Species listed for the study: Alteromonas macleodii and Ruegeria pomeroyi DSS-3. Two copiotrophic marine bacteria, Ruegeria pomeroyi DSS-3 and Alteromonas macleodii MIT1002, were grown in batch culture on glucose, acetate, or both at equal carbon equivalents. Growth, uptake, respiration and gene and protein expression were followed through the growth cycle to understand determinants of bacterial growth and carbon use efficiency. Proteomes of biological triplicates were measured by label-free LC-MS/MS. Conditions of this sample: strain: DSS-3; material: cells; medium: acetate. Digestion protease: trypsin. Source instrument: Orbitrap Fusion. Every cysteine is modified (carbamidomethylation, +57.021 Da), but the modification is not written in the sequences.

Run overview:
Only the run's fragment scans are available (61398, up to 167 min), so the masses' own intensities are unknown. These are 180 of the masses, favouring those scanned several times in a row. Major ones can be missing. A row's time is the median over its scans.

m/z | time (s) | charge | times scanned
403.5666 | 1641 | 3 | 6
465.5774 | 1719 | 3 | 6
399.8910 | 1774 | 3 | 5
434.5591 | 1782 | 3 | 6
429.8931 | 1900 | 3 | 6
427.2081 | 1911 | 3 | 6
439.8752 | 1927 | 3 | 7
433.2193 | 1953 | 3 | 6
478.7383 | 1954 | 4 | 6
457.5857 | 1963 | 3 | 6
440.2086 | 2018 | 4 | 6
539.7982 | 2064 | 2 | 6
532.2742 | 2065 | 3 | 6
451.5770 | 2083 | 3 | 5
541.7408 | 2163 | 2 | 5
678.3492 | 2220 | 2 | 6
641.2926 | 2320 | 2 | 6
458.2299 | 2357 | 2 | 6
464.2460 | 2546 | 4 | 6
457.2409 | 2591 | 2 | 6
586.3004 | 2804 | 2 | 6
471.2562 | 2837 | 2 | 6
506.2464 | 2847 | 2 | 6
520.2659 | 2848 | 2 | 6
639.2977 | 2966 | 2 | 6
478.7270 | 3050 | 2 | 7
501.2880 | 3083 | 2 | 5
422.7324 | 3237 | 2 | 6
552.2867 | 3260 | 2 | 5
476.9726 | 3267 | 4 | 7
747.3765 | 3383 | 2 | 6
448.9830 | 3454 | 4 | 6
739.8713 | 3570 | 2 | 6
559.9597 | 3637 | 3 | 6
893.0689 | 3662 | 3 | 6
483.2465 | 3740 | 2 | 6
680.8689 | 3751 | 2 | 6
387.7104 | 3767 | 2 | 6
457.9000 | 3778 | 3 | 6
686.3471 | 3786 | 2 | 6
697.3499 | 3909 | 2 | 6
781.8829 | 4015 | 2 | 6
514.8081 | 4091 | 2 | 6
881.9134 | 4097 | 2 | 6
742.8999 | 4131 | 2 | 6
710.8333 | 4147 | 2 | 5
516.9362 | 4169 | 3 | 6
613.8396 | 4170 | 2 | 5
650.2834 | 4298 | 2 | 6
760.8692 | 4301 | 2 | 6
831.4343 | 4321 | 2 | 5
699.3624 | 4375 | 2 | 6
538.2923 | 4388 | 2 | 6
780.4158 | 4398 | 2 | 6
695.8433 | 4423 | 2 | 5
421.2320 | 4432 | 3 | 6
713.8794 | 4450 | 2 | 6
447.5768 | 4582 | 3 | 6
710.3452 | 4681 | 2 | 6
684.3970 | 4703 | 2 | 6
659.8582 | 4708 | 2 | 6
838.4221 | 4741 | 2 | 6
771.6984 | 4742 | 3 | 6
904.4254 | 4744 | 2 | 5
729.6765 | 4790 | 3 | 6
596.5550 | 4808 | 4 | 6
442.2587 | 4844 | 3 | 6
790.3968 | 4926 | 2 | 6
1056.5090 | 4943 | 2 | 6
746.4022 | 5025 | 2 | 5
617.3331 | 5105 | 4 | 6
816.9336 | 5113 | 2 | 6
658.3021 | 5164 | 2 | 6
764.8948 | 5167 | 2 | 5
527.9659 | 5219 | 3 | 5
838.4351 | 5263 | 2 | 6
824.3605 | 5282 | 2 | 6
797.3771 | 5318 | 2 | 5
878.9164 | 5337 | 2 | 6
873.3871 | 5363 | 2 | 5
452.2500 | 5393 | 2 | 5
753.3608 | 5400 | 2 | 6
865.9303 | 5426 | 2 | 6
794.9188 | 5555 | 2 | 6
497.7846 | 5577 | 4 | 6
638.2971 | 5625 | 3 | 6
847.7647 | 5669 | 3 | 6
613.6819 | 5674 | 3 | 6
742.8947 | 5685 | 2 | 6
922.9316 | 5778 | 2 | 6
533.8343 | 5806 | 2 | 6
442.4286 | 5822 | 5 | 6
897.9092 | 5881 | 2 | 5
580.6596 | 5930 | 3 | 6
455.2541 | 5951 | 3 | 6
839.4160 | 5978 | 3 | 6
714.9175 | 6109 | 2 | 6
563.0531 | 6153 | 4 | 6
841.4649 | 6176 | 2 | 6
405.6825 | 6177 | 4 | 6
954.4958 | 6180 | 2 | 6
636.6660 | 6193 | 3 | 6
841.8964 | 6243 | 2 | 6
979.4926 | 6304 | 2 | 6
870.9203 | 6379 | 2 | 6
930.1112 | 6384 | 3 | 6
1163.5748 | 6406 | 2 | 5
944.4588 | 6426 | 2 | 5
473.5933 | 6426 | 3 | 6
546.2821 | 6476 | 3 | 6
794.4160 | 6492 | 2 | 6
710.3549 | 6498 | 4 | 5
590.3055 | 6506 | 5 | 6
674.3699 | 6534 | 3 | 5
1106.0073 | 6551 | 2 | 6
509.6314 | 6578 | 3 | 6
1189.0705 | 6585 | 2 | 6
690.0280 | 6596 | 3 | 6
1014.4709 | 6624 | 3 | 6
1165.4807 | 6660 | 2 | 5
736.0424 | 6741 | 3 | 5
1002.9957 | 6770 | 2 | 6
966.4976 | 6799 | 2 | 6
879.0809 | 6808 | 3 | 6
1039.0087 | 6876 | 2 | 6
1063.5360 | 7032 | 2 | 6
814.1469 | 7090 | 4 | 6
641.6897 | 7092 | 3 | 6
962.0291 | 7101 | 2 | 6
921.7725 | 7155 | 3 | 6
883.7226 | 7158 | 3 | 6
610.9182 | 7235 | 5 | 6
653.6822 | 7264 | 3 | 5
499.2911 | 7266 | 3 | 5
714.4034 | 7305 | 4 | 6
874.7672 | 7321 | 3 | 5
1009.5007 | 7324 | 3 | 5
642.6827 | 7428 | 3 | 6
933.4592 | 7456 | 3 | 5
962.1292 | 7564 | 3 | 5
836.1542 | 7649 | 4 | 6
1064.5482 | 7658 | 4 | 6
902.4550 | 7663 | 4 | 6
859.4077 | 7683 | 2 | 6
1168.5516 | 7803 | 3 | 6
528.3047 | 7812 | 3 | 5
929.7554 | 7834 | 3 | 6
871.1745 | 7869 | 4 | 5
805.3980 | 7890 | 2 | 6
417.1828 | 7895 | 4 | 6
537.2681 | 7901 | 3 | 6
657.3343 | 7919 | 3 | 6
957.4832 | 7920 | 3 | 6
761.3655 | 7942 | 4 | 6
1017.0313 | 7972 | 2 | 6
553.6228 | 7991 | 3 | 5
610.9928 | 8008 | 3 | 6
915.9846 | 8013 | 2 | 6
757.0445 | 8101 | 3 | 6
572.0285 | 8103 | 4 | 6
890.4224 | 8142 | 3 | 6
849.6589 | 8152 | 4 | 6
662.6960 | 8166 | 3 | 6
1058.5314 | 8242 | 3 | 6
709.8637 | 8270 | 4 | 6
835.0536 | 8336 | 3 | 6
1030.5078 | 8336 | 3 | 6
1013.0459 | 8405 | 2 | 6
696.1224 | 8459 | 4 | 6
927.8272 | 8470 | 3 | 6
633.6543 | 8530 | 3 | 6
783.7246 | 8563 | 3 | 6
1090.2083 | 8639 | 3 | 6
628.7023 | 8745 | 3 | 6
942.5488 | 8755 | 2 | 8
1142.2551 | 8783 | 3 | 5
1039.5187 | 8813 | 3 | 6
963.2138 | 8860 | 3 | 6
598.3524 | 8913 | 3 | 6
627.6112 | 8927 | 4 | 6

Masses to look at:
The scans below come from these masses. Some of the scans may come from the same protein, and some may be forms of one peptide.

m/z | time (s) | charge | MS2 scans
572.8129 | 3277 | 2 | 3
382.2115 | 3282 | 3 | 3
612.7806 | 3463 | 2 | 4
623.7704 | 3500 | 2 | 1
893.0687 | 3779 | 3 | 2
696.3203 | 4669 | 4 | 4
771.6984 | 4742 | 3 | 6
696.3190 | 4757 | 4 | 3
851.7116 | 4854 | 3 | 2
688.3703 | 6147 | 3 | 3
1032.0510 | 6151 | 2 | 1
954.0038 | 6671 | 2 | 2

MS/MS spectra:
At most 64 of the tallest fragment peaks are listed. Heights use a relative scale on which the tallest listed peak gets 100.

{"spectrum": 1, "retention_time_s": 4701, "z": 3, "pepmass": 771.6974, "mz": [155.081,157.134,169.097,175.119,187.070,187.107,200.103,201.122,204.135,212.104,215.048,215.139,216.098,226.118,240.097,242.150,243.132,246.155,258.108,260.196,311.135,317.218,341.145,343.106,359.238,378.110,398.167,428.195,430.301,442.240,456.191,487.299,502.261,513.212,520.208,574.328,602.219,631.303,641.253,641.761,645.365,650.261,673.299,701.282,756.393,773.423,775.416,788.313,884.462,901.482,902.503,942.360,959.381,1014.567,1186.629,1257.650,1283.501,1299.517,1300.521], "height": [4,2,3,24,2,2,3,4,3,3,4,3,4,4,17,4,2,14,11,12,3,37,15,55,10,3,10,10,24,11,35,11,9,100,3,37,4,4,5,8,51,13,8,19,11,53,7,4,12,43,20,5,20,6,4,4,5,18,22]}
Labelled peaks: {"y(1)+": 175.119, "y(2)+": 246.155, "y(3)+": 359.238, "y(4)+": 487.299, "y(5)+": 574.328, "y(6)+": 645.365, "y(7)+": 773.423, "y(8)+": 901.482, "y(9)+": 1014.567, "y(12)+": 1257.650, "b(5)+": 602.219, "b(6)+": 701.282, "b(7)+": 788.313, "b(9)+": 959.381, "b(13)+": 1299.517, "b(13)++": 650.261, "y(7)-NH3+": 756.393, "y(8)-NH3+": 884.462, "y(8)-H2O++": 442.240, "b(9)-NH3+": 942.360, "b(10)-NH3++": 520.208, "b(13)-H2O++": 641.253, "int GP": 155.081, "int PA": 169.097, "int GE": 187.070, "int VS": 187.107, "int QA": 200.103, "int SQ": 216.098, "int GPA": 226.118, "int IQ": 242.150, "int PAGD": 341.145, "b(13)+ isotope": 1300.521}
Possible peptides:
* YGEDHVSNGPAGDIQQASQLAR (high)
Protein: ATP-dependent zinc metalloprotease FtsH (ftsH, Q5LNU8)

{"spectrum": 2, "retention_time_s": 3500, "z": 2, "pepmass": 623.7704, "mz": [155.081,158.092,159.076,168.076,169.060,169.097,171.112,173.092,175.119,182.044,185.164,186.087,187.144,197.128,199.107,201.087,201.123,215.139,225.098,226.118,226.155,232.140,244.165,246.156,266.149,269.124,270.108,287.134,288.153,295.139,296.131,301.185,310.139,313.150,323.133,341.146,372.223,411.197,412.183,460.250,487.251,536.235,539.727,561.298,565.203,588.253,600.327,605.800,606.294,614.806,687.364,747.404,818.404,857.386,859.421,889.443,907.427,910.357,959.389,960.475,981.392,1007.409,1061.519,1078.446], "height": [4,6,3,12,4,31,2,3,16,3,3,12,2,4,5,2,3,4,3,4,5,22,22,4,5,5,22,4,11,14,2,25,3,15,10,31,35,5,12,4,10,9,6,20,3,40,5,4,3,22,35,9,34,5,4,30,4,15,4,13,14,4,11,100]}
Labelled peaks: {"y(3)+": 288.153, "y(5)+": 536.235, "y(9)+": 910.357, "y(10)+": 981.392, "y(11)+": 1078.446, "b(2)+": 169.097, "b(3)+": 266.149, "b(10)+": 959.389, "y(2)-H2O+": 173.092, "int AGG": 186.087, "int PAG": 226.118}
Possible peptides:
* APPAGGMEPEPTA and a sodium ion in place of a proton (+21.982 Da), position not fixed by the fragments (low)
Protein: ATP-dependent zinc metalloprotease FtsH (ftsH, Q5LNU8), if the peptide is right

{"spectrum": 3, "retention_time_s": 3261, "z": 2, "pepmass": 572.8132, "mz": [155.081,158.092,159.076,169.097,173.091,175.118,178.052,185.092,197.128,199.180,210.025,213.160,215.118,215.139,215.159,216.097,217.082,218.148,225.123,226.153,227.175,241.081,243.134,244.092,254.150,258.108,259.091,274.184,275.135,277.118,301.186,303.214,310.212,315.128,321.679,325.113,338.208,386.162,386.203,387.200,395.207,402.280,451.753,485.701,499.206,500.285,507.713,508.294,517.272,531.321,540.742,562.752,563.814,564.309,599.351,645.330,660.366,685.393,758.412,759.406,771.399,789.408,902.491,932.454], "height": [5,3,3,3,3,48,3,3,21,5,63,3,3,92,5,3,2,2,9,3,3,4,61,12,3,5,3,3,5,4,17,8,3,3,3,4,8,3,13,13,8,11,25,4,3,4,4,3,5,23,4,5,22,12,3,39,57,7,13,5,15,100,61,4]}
Labelled peaks: {"y(1)+": 175.118, "y(2)+": 303.214, "y(3)+": 402.280, "y(4)+": 531.321, "y(5)+": 660.366, "y(6)+": 789.408, "y(6)++": 395.207, "y(7)+": 902.491, "y(7)++": 451.753, "y(8)++": 508.294, "b(2)+": 243.134, "y(1)-NH3+": 158.092, "y(5)-H2O++": 321.679, "y(6)-H2O+": 771.399, "y(6)-H2O++": 386.203, "b(2)-H2O+": 225.123, "b(3)-H2O+": 338.208, "a(2)+": 215.139, "precursor-H2O++": 563.814, "int LI-CO": 199.180, "int LI": 227.175, "int EE-H2O": 241.081, "int EE": 259.091}
Possible peptides:
* ELIEEEVKR (high)
Protein: ATP-dependent zinc metalloprotease FtsH (ftsH, Q5LNU8)

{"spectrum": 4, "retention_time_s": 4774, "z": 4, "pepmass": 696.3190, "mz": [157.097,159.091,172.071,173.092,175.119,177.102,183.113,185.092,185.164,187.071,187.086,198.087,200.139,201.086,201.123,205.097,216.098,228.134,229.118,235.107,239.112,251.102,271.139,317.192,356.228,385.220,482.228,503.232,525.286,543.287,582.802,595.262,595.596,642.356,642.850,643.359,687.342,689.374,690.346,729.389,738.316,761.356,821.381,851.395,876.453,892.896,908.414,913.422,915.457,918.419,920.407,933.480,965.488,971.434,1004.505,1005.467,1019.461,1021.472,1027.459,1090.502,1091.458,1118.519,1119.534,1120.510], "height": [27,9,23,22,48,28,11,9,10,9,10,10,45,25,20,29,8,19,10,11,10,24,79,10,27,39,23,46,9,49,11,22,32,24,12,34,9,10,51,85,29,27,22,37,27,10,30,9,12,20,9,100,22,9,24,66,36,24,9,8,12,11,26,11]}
Labelled peaks: {"y(3)+": 385.220, "y(5)+": 543.287, "y(6)+": 642.356, "y(7)+": 729.389, "y(8)+": 876.453, "y(9)+": 933.480, "y(10)+": 1004.505, "b(2)+": 157.097, "b(3)+": 271.139, "b(20)++": 1027.459, "b(22)++": 1120.510, "y(5)-H2O+": 525.286, "y(9)-H2O+": 915.457, "b(5)-NH3+": 482.228}
Possible peptides:
* VGNIDYAEAHEGYSGNTAGFSVSAHTK (fairly high)
Protein: ATP-dependent zinc metalloprotease FtsH (ftsH, Q5LNU8)

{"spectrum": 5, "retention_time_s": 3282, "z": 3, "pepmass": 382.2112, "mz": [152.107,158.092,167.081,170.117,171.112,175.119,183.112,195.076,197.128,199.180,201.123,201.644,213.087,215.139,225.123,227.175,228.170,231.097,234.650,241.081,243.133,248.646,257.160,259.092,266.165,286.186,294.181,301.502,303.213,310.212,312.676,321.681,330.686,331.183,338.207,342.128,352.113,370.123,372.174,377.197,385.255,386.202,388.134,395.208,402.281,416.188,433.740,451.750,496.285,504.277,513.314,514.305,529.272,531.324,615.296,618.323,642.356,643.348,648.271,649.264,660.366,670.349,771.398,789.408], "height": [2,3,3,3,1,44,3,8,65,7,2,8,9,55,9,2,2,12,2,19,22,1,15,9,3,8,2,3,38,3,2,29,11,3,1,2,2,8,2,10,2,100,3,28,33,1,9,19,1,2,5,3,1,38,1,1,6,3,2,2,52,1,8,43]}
The same neutral mass as scan 3, at another charge and at about the same time. The peaks in common include scan 3's y(1)+, y(2)+, y(3)+, y(4)+, y(5)+, y(6)+, y(6)++ and y(7)++.
Labelled peaks: {"y(1)+": 175.119, "y(2)+": 303.213, "y(3)+": 402.281, "y(3)++": 201.644, "y(4)+": 531.324, "y(4)++": 266.165, "y(5)+": 660.366, "y(5)++": 330.686, "y(6)+": 789.408, "y(6)++": 395.208, "y(7)++": 451.750, "y(7)+++": 301.502, "b(2)+": 243.133, "y(1)-NH3+": 158.092, "y(2)-NH3+": 286.186, "y(3)-NH3+": 385.255, "y(4)-H2O+": 513.314, "y(4)-H2O++": 257.160, "y(5)-H2O+": 642.356, "y(5)-H2O++": 321.681, "y(6)-H2O+": 771.398, "y(6)-H2O++": 386.202, "b(2)-H2O+": 225.123, "b(3)-H2O+": 338.207, "a(2)+": 215.139, "int LI-CO": 199.180, "int LI": 227.175, "int VK": 228.170, "int EE-CO": 231.097, "int EE-H2O": 241.081, "int EE": 259.092, "int EEE-H2O": 370.123, "int IEE": 372.174, "int EEE": 388.134}
Possible peptides:
* ELIEEEVKR (high)
Protein: ATP-dependent zinc metalloprotease FtsH (ftsH, Q5LNU8)

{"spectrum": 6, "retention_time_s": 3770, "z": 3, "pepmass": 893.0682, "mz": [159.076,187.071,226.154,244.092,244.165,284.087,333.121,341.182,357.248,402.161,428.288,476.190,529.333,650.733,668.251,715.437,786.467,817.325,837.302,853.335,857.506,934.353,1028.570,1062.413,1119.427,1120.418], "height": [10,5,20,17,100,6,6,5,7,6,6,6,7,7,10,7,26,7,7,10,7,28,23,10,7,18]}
Labelled peaks: {"y(2)+": 244.165, "y(3)+": 357.248, "y(4)+": 428.288, "y(5)+": 529.333, "y(7)+": 715.437, "y(8)+": 786.467, "y(9)+": 857.506, "y(11)+": 1028.570, "b(2)+": 187.071, "b(11)+": 1120.418, "y(2)-H2O+": 226.154, "a(2)+": 159.076, "int DQ": 244.092, "int DQGT": 402.161}
Possible peptides:
* GEPPHAGDDEDQGTDQGNAASVTAIPK (fairly high)
Protein: ATP-dependent zinc metalloprotease FtsH (ftsH, Q5LNU8)

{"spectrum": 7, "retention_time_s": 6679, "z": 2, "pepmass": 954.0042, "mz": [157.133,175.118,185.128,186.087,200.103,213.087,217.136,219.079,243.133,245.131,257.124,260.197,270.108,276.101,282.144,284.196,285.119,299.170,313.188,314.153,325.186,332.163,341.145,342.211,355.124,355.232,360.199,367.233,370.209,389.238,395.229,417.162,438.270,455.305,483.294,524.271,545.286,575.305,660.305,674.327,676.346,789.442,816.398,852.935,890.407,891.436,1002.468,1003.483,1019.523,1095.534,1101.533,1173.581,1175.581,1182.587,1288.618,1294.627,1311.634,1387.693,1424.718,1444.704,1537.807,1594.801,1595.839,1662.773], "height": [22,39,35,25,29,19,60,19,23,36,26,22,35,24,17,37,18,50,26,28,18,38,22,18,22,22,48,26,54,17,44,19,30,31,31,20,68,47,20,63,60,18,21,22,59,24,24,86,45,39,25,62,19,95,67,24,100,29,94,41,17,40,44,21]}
Labelled peaks: {"y(2)+": 260.197, "y(3)+": 389.238, "y(5)+": 575.305, "y(6)+": 676.346, "y(7)+": 789.442, "y(9)+": 1019.523, "y(10)+": 1182.587, "y(11)+": 1311.634, "y(12)+": 1424.718, "y(13)+": 1537.807, "y(14)+": 1594.801, "b(2)+": 185.128, "b(3)+": 313.188, "b(4)+": 370.209, "b(5)+": 483.294, "y(11)-NH3+": 1294.627, "y(15)-H2O++": 852.935, "b(10)-NH3+": 1101.533, "a(2)+": 157.133, "a(4)+": 342.211, "int AQG": 257.124, "int GLL": 284.196, "int QGL": 299.170, "int TGEE": 417.162}
Possible peptides:
* LAQGLLEYETLTGEEIK (high)
Protein: ATP-dependent zinc metalloprotease FtsH (ftsH, Q5LNU8)
Probable co-eluting peptide: MISMGVDGLITDEPAMAR (2+), giving y(1)+ 175.118, b(2)+ 245.131, b(3)+ 332.163, y(5)+ 545.286, y(6)+ 674.327, y(8)+ 890.407, y(9)+ 1003.483, y(12)+ 1288.618, y(13)+ 1387.693, y(14)+ 1444.704, y(16)+ 1662.773

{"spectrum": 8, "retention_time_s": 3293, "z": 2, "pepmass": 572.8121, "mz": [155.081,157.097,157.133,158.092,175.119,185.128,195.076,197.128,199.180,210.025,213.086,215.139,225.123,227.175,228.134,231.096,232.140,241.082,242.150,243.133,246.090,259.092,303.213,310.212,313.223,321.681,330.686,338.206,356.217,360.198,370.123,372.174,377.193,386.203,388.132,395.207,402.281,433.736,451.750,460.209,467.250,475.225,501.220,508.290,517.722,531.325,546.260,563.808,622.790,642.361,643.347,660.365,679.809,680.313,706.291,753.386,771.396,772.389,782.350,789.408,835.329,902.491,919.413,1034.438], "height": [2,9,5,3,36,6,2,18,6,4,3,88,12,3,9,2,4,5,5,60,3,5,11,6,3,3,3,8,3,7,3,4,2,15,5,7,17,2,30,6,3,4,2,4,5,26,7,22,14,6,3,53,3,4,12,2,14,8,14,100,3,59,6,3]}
The same neutral mass as scan 5, in a different charge state and at about the same time. Shared peaks include that scan's y(2)+, y(3)+, y(4)+, y(5)+, y(5)++, y(6)+, y(6)++ and y(7)++.
Labelled peaks: {"y(1)+": 175.119, "y(2)+": 303.213, "y(3)+": 402.281, "y(4)+": 531.325, "y(5)+": 660.365, "y(5)++": 330.686, "y(6)+": 789.408, "y(6)++": 395.207, "y(7)+": 902.491, "y(7)++": 451.750, "y(8)++": 508.290, "b(2)+": 243.133, "b(3)+": 356.217, "y(1)-NH3+": 158.092, "y(5)-H2O+": 642.361, "y(5)-H2O++": 321.681, "y(6)-H2O+": 771.396, "y(6)-NH3+": 772.389, "y(6)-H2O++": 386.203, "b(2)-H2O+": 225.123, "b(3)-H2O+": 338.206, "b(4)-H2O+": 467.250, "a(2)+": 215.139, "precursor-H2O++": 563.808, "int LI-CO": 199.180, "int LI": 227.175, "int EE-CO": 231.096, "int EE-H2O": 241.082, "int EE": 259.092, "int EEE-H2O": 370.123, "int IEE": 372.174, "int EEE": 388.132, "int IEEE": 501.220}
Possible peptides:
* ELIEEEVKR (high)
Protein: ATP-dependent zinc metalloprotease FtsH (ftsH, Q5LNU8)

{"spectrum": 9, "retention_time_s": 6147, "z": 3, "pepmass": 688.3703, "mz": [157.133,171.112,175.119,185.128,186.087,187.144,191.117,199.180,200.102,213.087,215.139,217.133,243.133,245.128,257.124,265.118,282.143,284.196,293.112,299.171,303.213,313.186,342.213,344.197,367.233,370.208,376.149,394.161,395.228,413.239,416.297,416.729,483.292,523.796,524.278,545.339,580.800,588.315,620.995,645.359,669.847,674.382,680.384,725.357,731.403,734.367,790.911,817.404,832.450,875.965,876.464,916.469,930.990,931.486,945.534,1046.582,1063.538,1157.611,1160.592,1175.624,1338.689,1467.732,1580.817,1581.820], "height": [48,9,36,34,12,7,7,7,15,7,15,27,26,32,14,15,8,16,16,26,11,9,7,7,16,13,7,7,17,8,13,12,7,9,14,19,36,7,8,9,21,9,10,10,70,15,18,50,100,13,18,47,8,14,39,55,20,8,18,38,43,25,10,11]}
Relative to scan 7, the neutral mass is about 156.10 Da heavier. Shared peaks include scan 7's b(2)+, b(3)+, b(4)+ and b(5)+. Moved by the same mass: scan 7's y(2)+ to 416.297 (y(3)+ here), y(3)+ to 545.339 (y(4)+ here), y(5)+ to 731.403 (y(6)+ here), y(6)+ to 832.450 (y(7)+ here), y(7)+ to 945.534 (y(8)+ here).
Labelled peaks: {"y(1)+": 175.119, "y(2)+": 303.213, "y(3)+": 416.297, "y(4)+": 545.339, "y(5)+": 674.382, "y(6)+": 731.403, "y(7)+": 832.450, "y(7)++": 416.729, "y(8)+": 945.534, "y(9)+": 1046.582, "y(9)++": 523.796, "y(10)+": 1175.624, "y(10)++": 588.315, "y(11)+": 1338.689, "y(11)++": 669.847, "y(12)+": 1467.732, "y(12)++": 734.367, "y(13)+": 1580.817, "y(13)++": 790.911, "y(15)++": 875.965, "b(2)+": 185.128, "b(3)+": 313.186, "b(4)+": 370.208, "b(5)+": 483.292, "y(10)-H2O+": 1157.611, "y(12)-H2O++": 725.357, "y(16)-H2O++": 930.990, "y(16)-NH3++": 931.486, "a(2)+": 157.133, "a(4)+": 342.213, "int GL": 171.112, "int QG": 186.087, "int TL-CO": 187.144, "int AQ": 200.102, "int TL": 215.139, "int LE": 243.133, "int AQG": 257.124, "int EY-CO": 265.118, "int GLL": 284.196, "int EY": 293.112, "int QGL": 299.171, "int YET-H2O": 376.149, "int YET": 394.161, "int GLLE": 413.239, "y(15)++ isotope": 876.464, "y(13)+ isotope": 1581.820}
Possible peptides:
* LAQGLLEYETLTGEEIKR (high)
Protein: ATP-dependent zinc metalloprotease FtsH (ftsH, Q5LNU8)

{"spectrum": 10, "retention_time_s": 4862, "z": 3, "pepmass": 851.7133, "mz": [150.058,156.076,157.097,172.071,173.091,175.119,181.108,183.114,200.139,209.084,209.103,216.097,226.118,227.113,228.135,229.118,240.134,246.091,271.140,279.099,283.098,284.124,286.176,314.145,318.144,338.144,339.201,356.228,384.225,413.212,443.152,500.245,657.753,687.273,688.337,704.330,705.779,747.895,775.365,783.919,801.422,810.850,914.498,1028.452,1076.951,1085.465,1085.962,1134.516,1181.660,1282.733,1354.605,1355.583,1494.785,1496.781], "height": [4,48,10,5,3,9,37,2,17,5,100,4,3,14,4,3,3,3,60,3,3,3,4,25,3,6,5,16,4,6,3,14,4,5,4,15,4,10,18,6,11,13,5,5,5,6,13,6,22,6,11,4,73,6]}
Against scan 4, this peptide measures about 229.13 Da lighter. The peaks in common include scan 4's b(2)+ and b(3)+. Shifted by that mass: that scan's y(10)+ to 775.365 (y(8)+ here).
Labelled peaks: {"y(1)+": 156.076, "y(2)+": 227.113, "y(3)+": 314.145, "y(4)+": 413.212, "y(5)+": 500.245, "y(7)+": 704.330, "y(8)+": 775.365, "y(12)+": 1134.516, "y(14)+": 1354.605, "y(16)++": 810.850, "y(21)++": 1085.465, "b(2)+": 157.097, "b(3)+": 271.140, "b(4)+": 384.225, "y(2)-H2O+": 209.103, "y(21)-NH3++": 1076.951, "a(4)+": 356.228, "int EAH": 338.144, "y(21)++ isotope": 1085.962}
Possible peptides:
* VGNIDYAEAHEGYSGNTAGFSVSAH (high)
Protein: ATP-dependent zinc metalloprotease FtsH (ftsH, Q5LNU8)

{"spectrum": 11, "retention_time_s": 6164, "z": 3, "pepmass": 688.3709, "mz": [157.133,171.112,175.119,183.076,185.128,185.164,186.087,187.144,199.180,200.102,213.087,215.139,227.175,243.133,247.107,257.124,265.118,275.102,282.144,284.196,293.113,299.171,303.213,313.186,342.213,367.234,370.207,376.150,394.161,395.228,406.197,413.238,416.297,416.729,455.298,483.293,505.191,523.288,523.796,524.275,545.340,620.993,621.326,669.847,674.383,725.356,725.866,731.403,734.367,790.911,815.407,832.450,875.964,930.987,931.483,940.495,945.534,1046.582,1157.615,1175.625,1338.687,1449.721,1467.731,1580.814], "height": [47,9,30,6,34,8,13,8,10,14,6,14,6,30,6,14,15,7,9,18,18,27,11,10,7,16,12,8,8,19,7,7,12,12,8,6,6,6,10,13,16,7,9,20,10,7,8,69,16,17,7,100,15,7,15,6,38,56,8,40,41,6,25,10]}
Same precursor as scan 9 and at about the same time. Recurring here: that scan's y(10)+, y(11)+, y(11)++, y(12)+, y(12)++, y(13)+, y(13)++ and y(15)++.
Labelled peaks: {"y(1)+": 175.119, "y(2)+": 303.213, "y(3)+": 416.297, "y(4)+": 545.340, "y(5)+": 674.383, "y(6)+": 731.403, "y(7)+": 832.450, "y(7)++": 416.729, "y(8)+": 945.534, "y(9)+": 1046.582, "y(9)++": 523.796, "y(10)+": 1175.625, "y(11)+": 1338.687, "y(11)++": 669.847, "y(12)+": 1467.731, "y(12)++": 734.367, "y(13)+": 1580.814, "y(13)++": 790.911, "y(15)++": 875.964, "b(2)+": 185.128, "b(3)+": 313.186, "b(4)+": 370.207, "b(5)+": 483.293, "y(10)-H2O+": 1157.615, "y(12)-H2O+": 1449.721, "y(16)-H2O++": 930.987, "y(16)-NH3++": 931.483, "a(2)+": 157.133, "a(4)+": 342.213, "a(5)+": 455.298, "int GL": 171.112, "int QG": 186.087, "int TL-CO": 187.144, "int LL-CO": 199.180, "int AQ": 200.102, "int TL": 215.139, "int LL": 227.175, "int LE": 243.133, "int AQG": 257.124, "int EY-CO": 265.118, "int EY-H2O": 275.102, "int GLL": 284.196, "int EY": 293.113, "int QGL": 299.171, "int YET-H2O": 376.150, "int YET": 394.161, "int LEY": 406.197, "int GLLE": 413.238}
Possible peptides:
* LAQGLLEYETLTGEEIKR (high)
Protein: ATP-dependent zinc metalloprotease FtsH (ftsH, Q5LNU8)

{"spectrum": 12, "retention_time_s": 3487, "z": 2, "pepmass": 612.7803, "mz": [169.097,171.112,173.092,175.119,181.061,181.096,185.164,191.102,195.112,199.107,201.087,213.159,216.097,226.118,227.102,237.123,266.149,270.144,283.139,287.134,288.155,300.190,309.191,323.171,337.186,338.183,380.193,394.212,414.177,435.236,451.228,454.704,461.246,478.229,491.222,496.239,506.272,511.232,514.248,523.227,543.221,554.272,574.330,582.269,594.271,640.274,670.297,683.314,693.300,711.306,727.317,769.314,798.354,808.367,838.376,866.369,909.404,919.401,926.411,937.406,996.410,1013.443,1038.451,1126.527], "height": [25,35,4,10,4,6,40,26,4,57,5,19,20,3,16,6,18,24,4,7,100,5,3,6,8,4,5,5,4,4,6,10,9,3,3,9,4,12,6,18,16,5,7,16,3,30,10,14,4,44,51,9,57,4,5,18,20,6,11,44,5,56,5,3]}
Labelled peaks: {"y(2)+": 191.102, "y(3)+": 288.155, "y(5)+": 514.248, "b(2)+": 169.097, "b(3)+": 266.149, "b(4)+": 337.186, "b(5)+": 394.212, "b(6)+": 451.228, "b(7)+": 582.269, "b(8)+": 711.306, "b(9)+": 808.367, "b(10)+": 937.406, "y(2)-H2O+": 173.092, "y(3)-H2O+": 270.144, "y(5)-H2O+": 496.239, "y(11)-H2O+": 1038.451, "b(8)-H2O+": 693.300, "b(10)-H2O+": 919.401, "a(4)+": 309.191, "a(7)+": 554.272, "a(8)+": 683.314, "int PAG": 226.118, "int PAGG": 283.139, "int PPAG": 323.171, "int PPAGG": 380.193, "int PAGGM": 414.177, "int PPAGGM": 511.232, "int PAGGME": 543.221}
Possible peptides:
* APPAGGMEPEPTA (high)
Protein: ATP-dependent zinc metalloprotease FtsH (ftsH, Q5LNU8)
Probable co-eluting peptide: VLSQAGFSCTR (2+), giving y(1)+ 175.119, b(2)+ 213.159, b(3)+ 300.190, y(4)+ 523.227, y(5)+ 670.297, y(6)+ 727.317, y(7)+ 798.354, y(8)+ 926.411, y(9)+ 1013.443, y(10)+ 1126.527

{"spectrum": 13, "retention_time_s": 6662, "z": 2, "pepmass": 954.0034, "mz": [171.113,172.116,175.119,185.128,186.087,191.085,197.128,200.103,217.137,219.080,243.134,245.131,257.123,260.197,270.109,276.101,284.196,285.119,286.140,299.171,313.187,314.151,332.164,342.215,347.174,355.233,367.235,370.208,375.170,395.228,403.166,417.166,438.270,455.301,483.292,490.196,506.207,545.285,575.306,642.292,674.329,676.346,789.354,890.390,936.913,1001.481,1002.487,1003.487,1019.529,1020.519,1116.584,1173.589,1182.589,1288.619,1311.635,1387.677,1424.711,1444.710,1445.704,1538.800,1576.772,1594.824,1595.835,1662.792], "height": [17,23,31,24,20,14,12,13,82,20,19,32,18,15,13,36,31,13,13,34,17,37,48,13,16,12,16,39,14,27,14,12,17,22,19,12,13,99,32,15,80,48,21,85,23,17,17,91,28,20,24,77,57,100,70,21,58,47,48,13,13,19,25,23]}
The same precursor as scan 7 and at about the same time. Recurring here: scan 7's y(2)+, y(5)+, y(6)+, y(9)+, y(10)+, y(11)+, y(12)+ and y(14)+.
Labelled peaks: {"y(2)+": 260.197, "y(5)+": 575.306, "y(6)+": 676.346, "y(9)+": 1019.529, "y(10)+": 1182.589, "y(11)+": 1311.635, "y(12)+": 1424.711, "y(14)+": 1594.824, "b(2)+": 185.128, "b(3)+": 313.187, "b(4)+": 370.208, "b(5)+": 483.292, "y(9)-NH3+": 1002.487, "a(4)+": 342.215, "a(5)+": 455.301, "int AQG": 257.123, "int GLL": 284.196, "int QGL": 299.171, "y(14)+ isotope": 1595.835}
Possible peptides:
* LAQGLLEYETLTGEEIK (high)
Protein: ATP-dependent zinc metalloprotease FtsH (ftsH, Q5LNU8)
Probable co-eluting peptide: MISMGVDGLITDEPAMAR (2+), giving y(1)+ 175.119, b(2)+ 245.131, b(3)+ 332.164, y(5)+ 545.285, y(6)+ 674.329, y(7)+ 789.354, y(9)+ 1003.487, y(11)+ 1173.589, y(12)+ 1288.619, y(14)+ 1444.710, y(16)+ 1662.792

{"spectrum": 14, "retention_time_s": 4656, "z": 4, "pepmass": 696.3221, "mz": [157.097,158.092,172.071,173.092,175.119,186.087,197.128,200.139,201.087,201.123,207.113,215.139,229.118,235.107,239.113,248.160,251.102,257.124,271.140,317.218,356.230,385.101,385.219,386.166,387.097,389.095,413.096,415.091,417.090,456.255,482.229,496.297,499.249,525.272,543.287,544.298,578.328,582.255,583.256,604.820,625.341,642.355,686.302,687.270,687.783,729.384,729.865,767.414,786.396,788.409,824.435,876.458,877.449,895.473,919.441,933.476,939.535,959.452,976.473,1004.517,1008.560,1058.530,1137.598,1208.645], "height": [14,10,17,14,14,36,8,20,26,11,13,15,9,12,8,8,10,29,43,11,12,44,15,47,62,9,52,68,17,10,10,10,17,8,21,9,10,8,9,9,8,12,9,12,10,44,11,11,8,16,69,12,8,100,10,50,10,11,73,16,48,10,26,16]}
The same precursor as scan 4, but 2 min earlier. Shared peaks include that scan's b(3)+, y(3)+, y(5)+, y(6)+, y(7)+, y(8)+, y(9)+ and y(10)+.
Labelled peaks: {"y(2)+": 248.160, "y(3)+": 385.219, "y(4)+": 456.255, "y(5)+": 543.287, "y(6)+": 642.355, "y(7)+": 729.384, "y(8)+": 876.458, "y(9)+": 933.476, "y(10)+": 1004.517, "b(2)+": 157.097, "b(3)+": 271.140, "b(5)+": 499.249, "y(5)-H2O+": 525.272, "b(5)-NH3+": 482.229}
Possible peptides:
* VGNIDYAEAHEGYSGNTAGFSVSAHTK (fairly high)
Protein: ATP-dependent zinc metalloprotease FtsH (ftsH, Q5LNU8)

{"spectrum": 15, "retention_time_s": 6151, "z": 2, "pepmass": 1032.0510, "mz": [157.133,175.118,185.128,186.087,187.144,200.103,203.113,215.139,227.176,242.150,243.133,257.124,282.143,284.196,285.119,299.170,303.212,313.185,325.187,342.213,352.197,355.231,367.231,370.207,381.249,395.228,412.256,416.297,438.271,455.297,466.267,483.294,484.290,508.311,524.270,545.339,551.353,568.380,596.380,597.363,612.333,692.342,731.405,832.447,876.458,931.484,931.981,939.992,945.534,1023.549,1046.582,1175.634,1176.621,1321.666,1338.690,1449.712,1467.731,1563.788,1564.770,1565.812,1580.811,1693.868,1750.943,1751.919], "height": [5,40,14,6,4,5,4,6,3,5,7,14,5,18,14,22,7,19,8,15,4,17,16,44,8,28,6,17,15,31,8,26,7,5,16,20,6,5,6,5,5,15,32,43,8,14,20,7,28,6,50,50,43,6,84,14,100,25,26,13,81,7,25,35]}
The same neutral mass as scan 9, in a different charge state and at about the same time. Recurring here: scan 9's y(6)+, y(7)+, y(8)+, y(9)+, y(10)+, y(11)+, y(12)+ and y(13)+.
Labelled peaks: {"y(1)+": 175.118, "y(2)+": 303.212, "y(3)+": 416.297, "y(4)+": 545.339, "y(6)+": 731.405, "y(7)+": 832.447, "y(8)+": 945.534, "y(9)+": 1046.582, "y(10)+": 1175.634, "y(11)+": 1338.690, "y(12)+": 1467.731, "y(13)+": 1580.811, "y(16)++": 939.992, "b(2)+": 185.128, "b(3)+": 313.185, "b(4)+": 370.207, "b(5)+": 483.294, "b(6)+": 596.380, "y(11)-NH3+": 1321.666, "y(12)-H2O+": 1449.712, "y(13)-NH3+": 1563.788, "y(16)-NH3++": 931.484, "b(4)-H2O+": 352.197, "b(5)-NH3+": 466.267, "a(2)+": 157.133, "a(4)+": 342.213, "a(5)+": 455.297, "a(6)+": 568.380, "precursor-NH3++": 1023.549, "int QG": 186.087, "int TL-CO": 187.144, "int AQ": 200.103, "int TL": 215.139, "int LL": 227.176, "int LE": 243.133, "int AQG": 257.124, "int GLL": 284.196, "int QGL": 299.170, "int QGLL": 412.256, "y(16)-NH3++ isotope": 931.981}
Possible peptides:
* LAQGLLEYETLTGEEIKR (high)
Protein: ATP-dependent zinc metalloprotease FtsH (ftsH, Q5LNU8)

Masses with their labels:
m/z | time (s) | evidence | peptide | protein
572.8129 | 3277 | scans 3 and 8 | ELIEEEVKR | ftsH
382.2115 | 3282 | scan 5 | ELIEEEVKR | ftsH
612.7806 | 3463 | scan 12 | APPAGGMEPEPTA | ftsH
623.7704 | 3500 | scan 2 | APPAGGMEPEPTA with a sodium ion in place of a proton (+21.982 Da); the site is not settled (only a guess) | ftsH, if the peptide is right
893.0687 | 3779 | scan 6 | GEPPHAGDDEDQGTDQGNAASVTAIPK | ftsH
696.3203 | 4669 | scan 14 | VGNIDYAEAHEGYSGNTAGFSVSAHTK | ftsH
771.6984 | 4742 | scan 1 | YGEDHVSNGPAGDIQQASQLAR | ftsH
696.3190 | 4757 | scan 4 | VGNIDYAEAHEGYSGNTAGFSVSAHTK | ftsH
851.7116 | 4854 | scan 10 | VGNIDYAEAHEGYSGNTAGFSVSAH | ftsH
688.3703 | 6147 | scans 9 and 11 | LAQGLLEYETLTGEEIKR | ftsH
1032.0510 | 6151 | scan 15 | LAQGLLEYETLTGEEIKR | ftsH
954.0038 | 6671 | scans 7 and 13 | LAQGLLEYETLTGEEIK | ftsH

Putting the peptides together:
- Scans 1, 3, 4, 5, 6, 7, 8, 9, 10, 11, 12, 13, 14 and 15: 8 peptides of ATP-dependent zinc metalloprotease FtsH (ftsH, Q5LNU8). These scans cover residues 484-505, 517-552, 575-592, 596-622 and 627-639 of its 639 residues. Scan 2 may belong here too.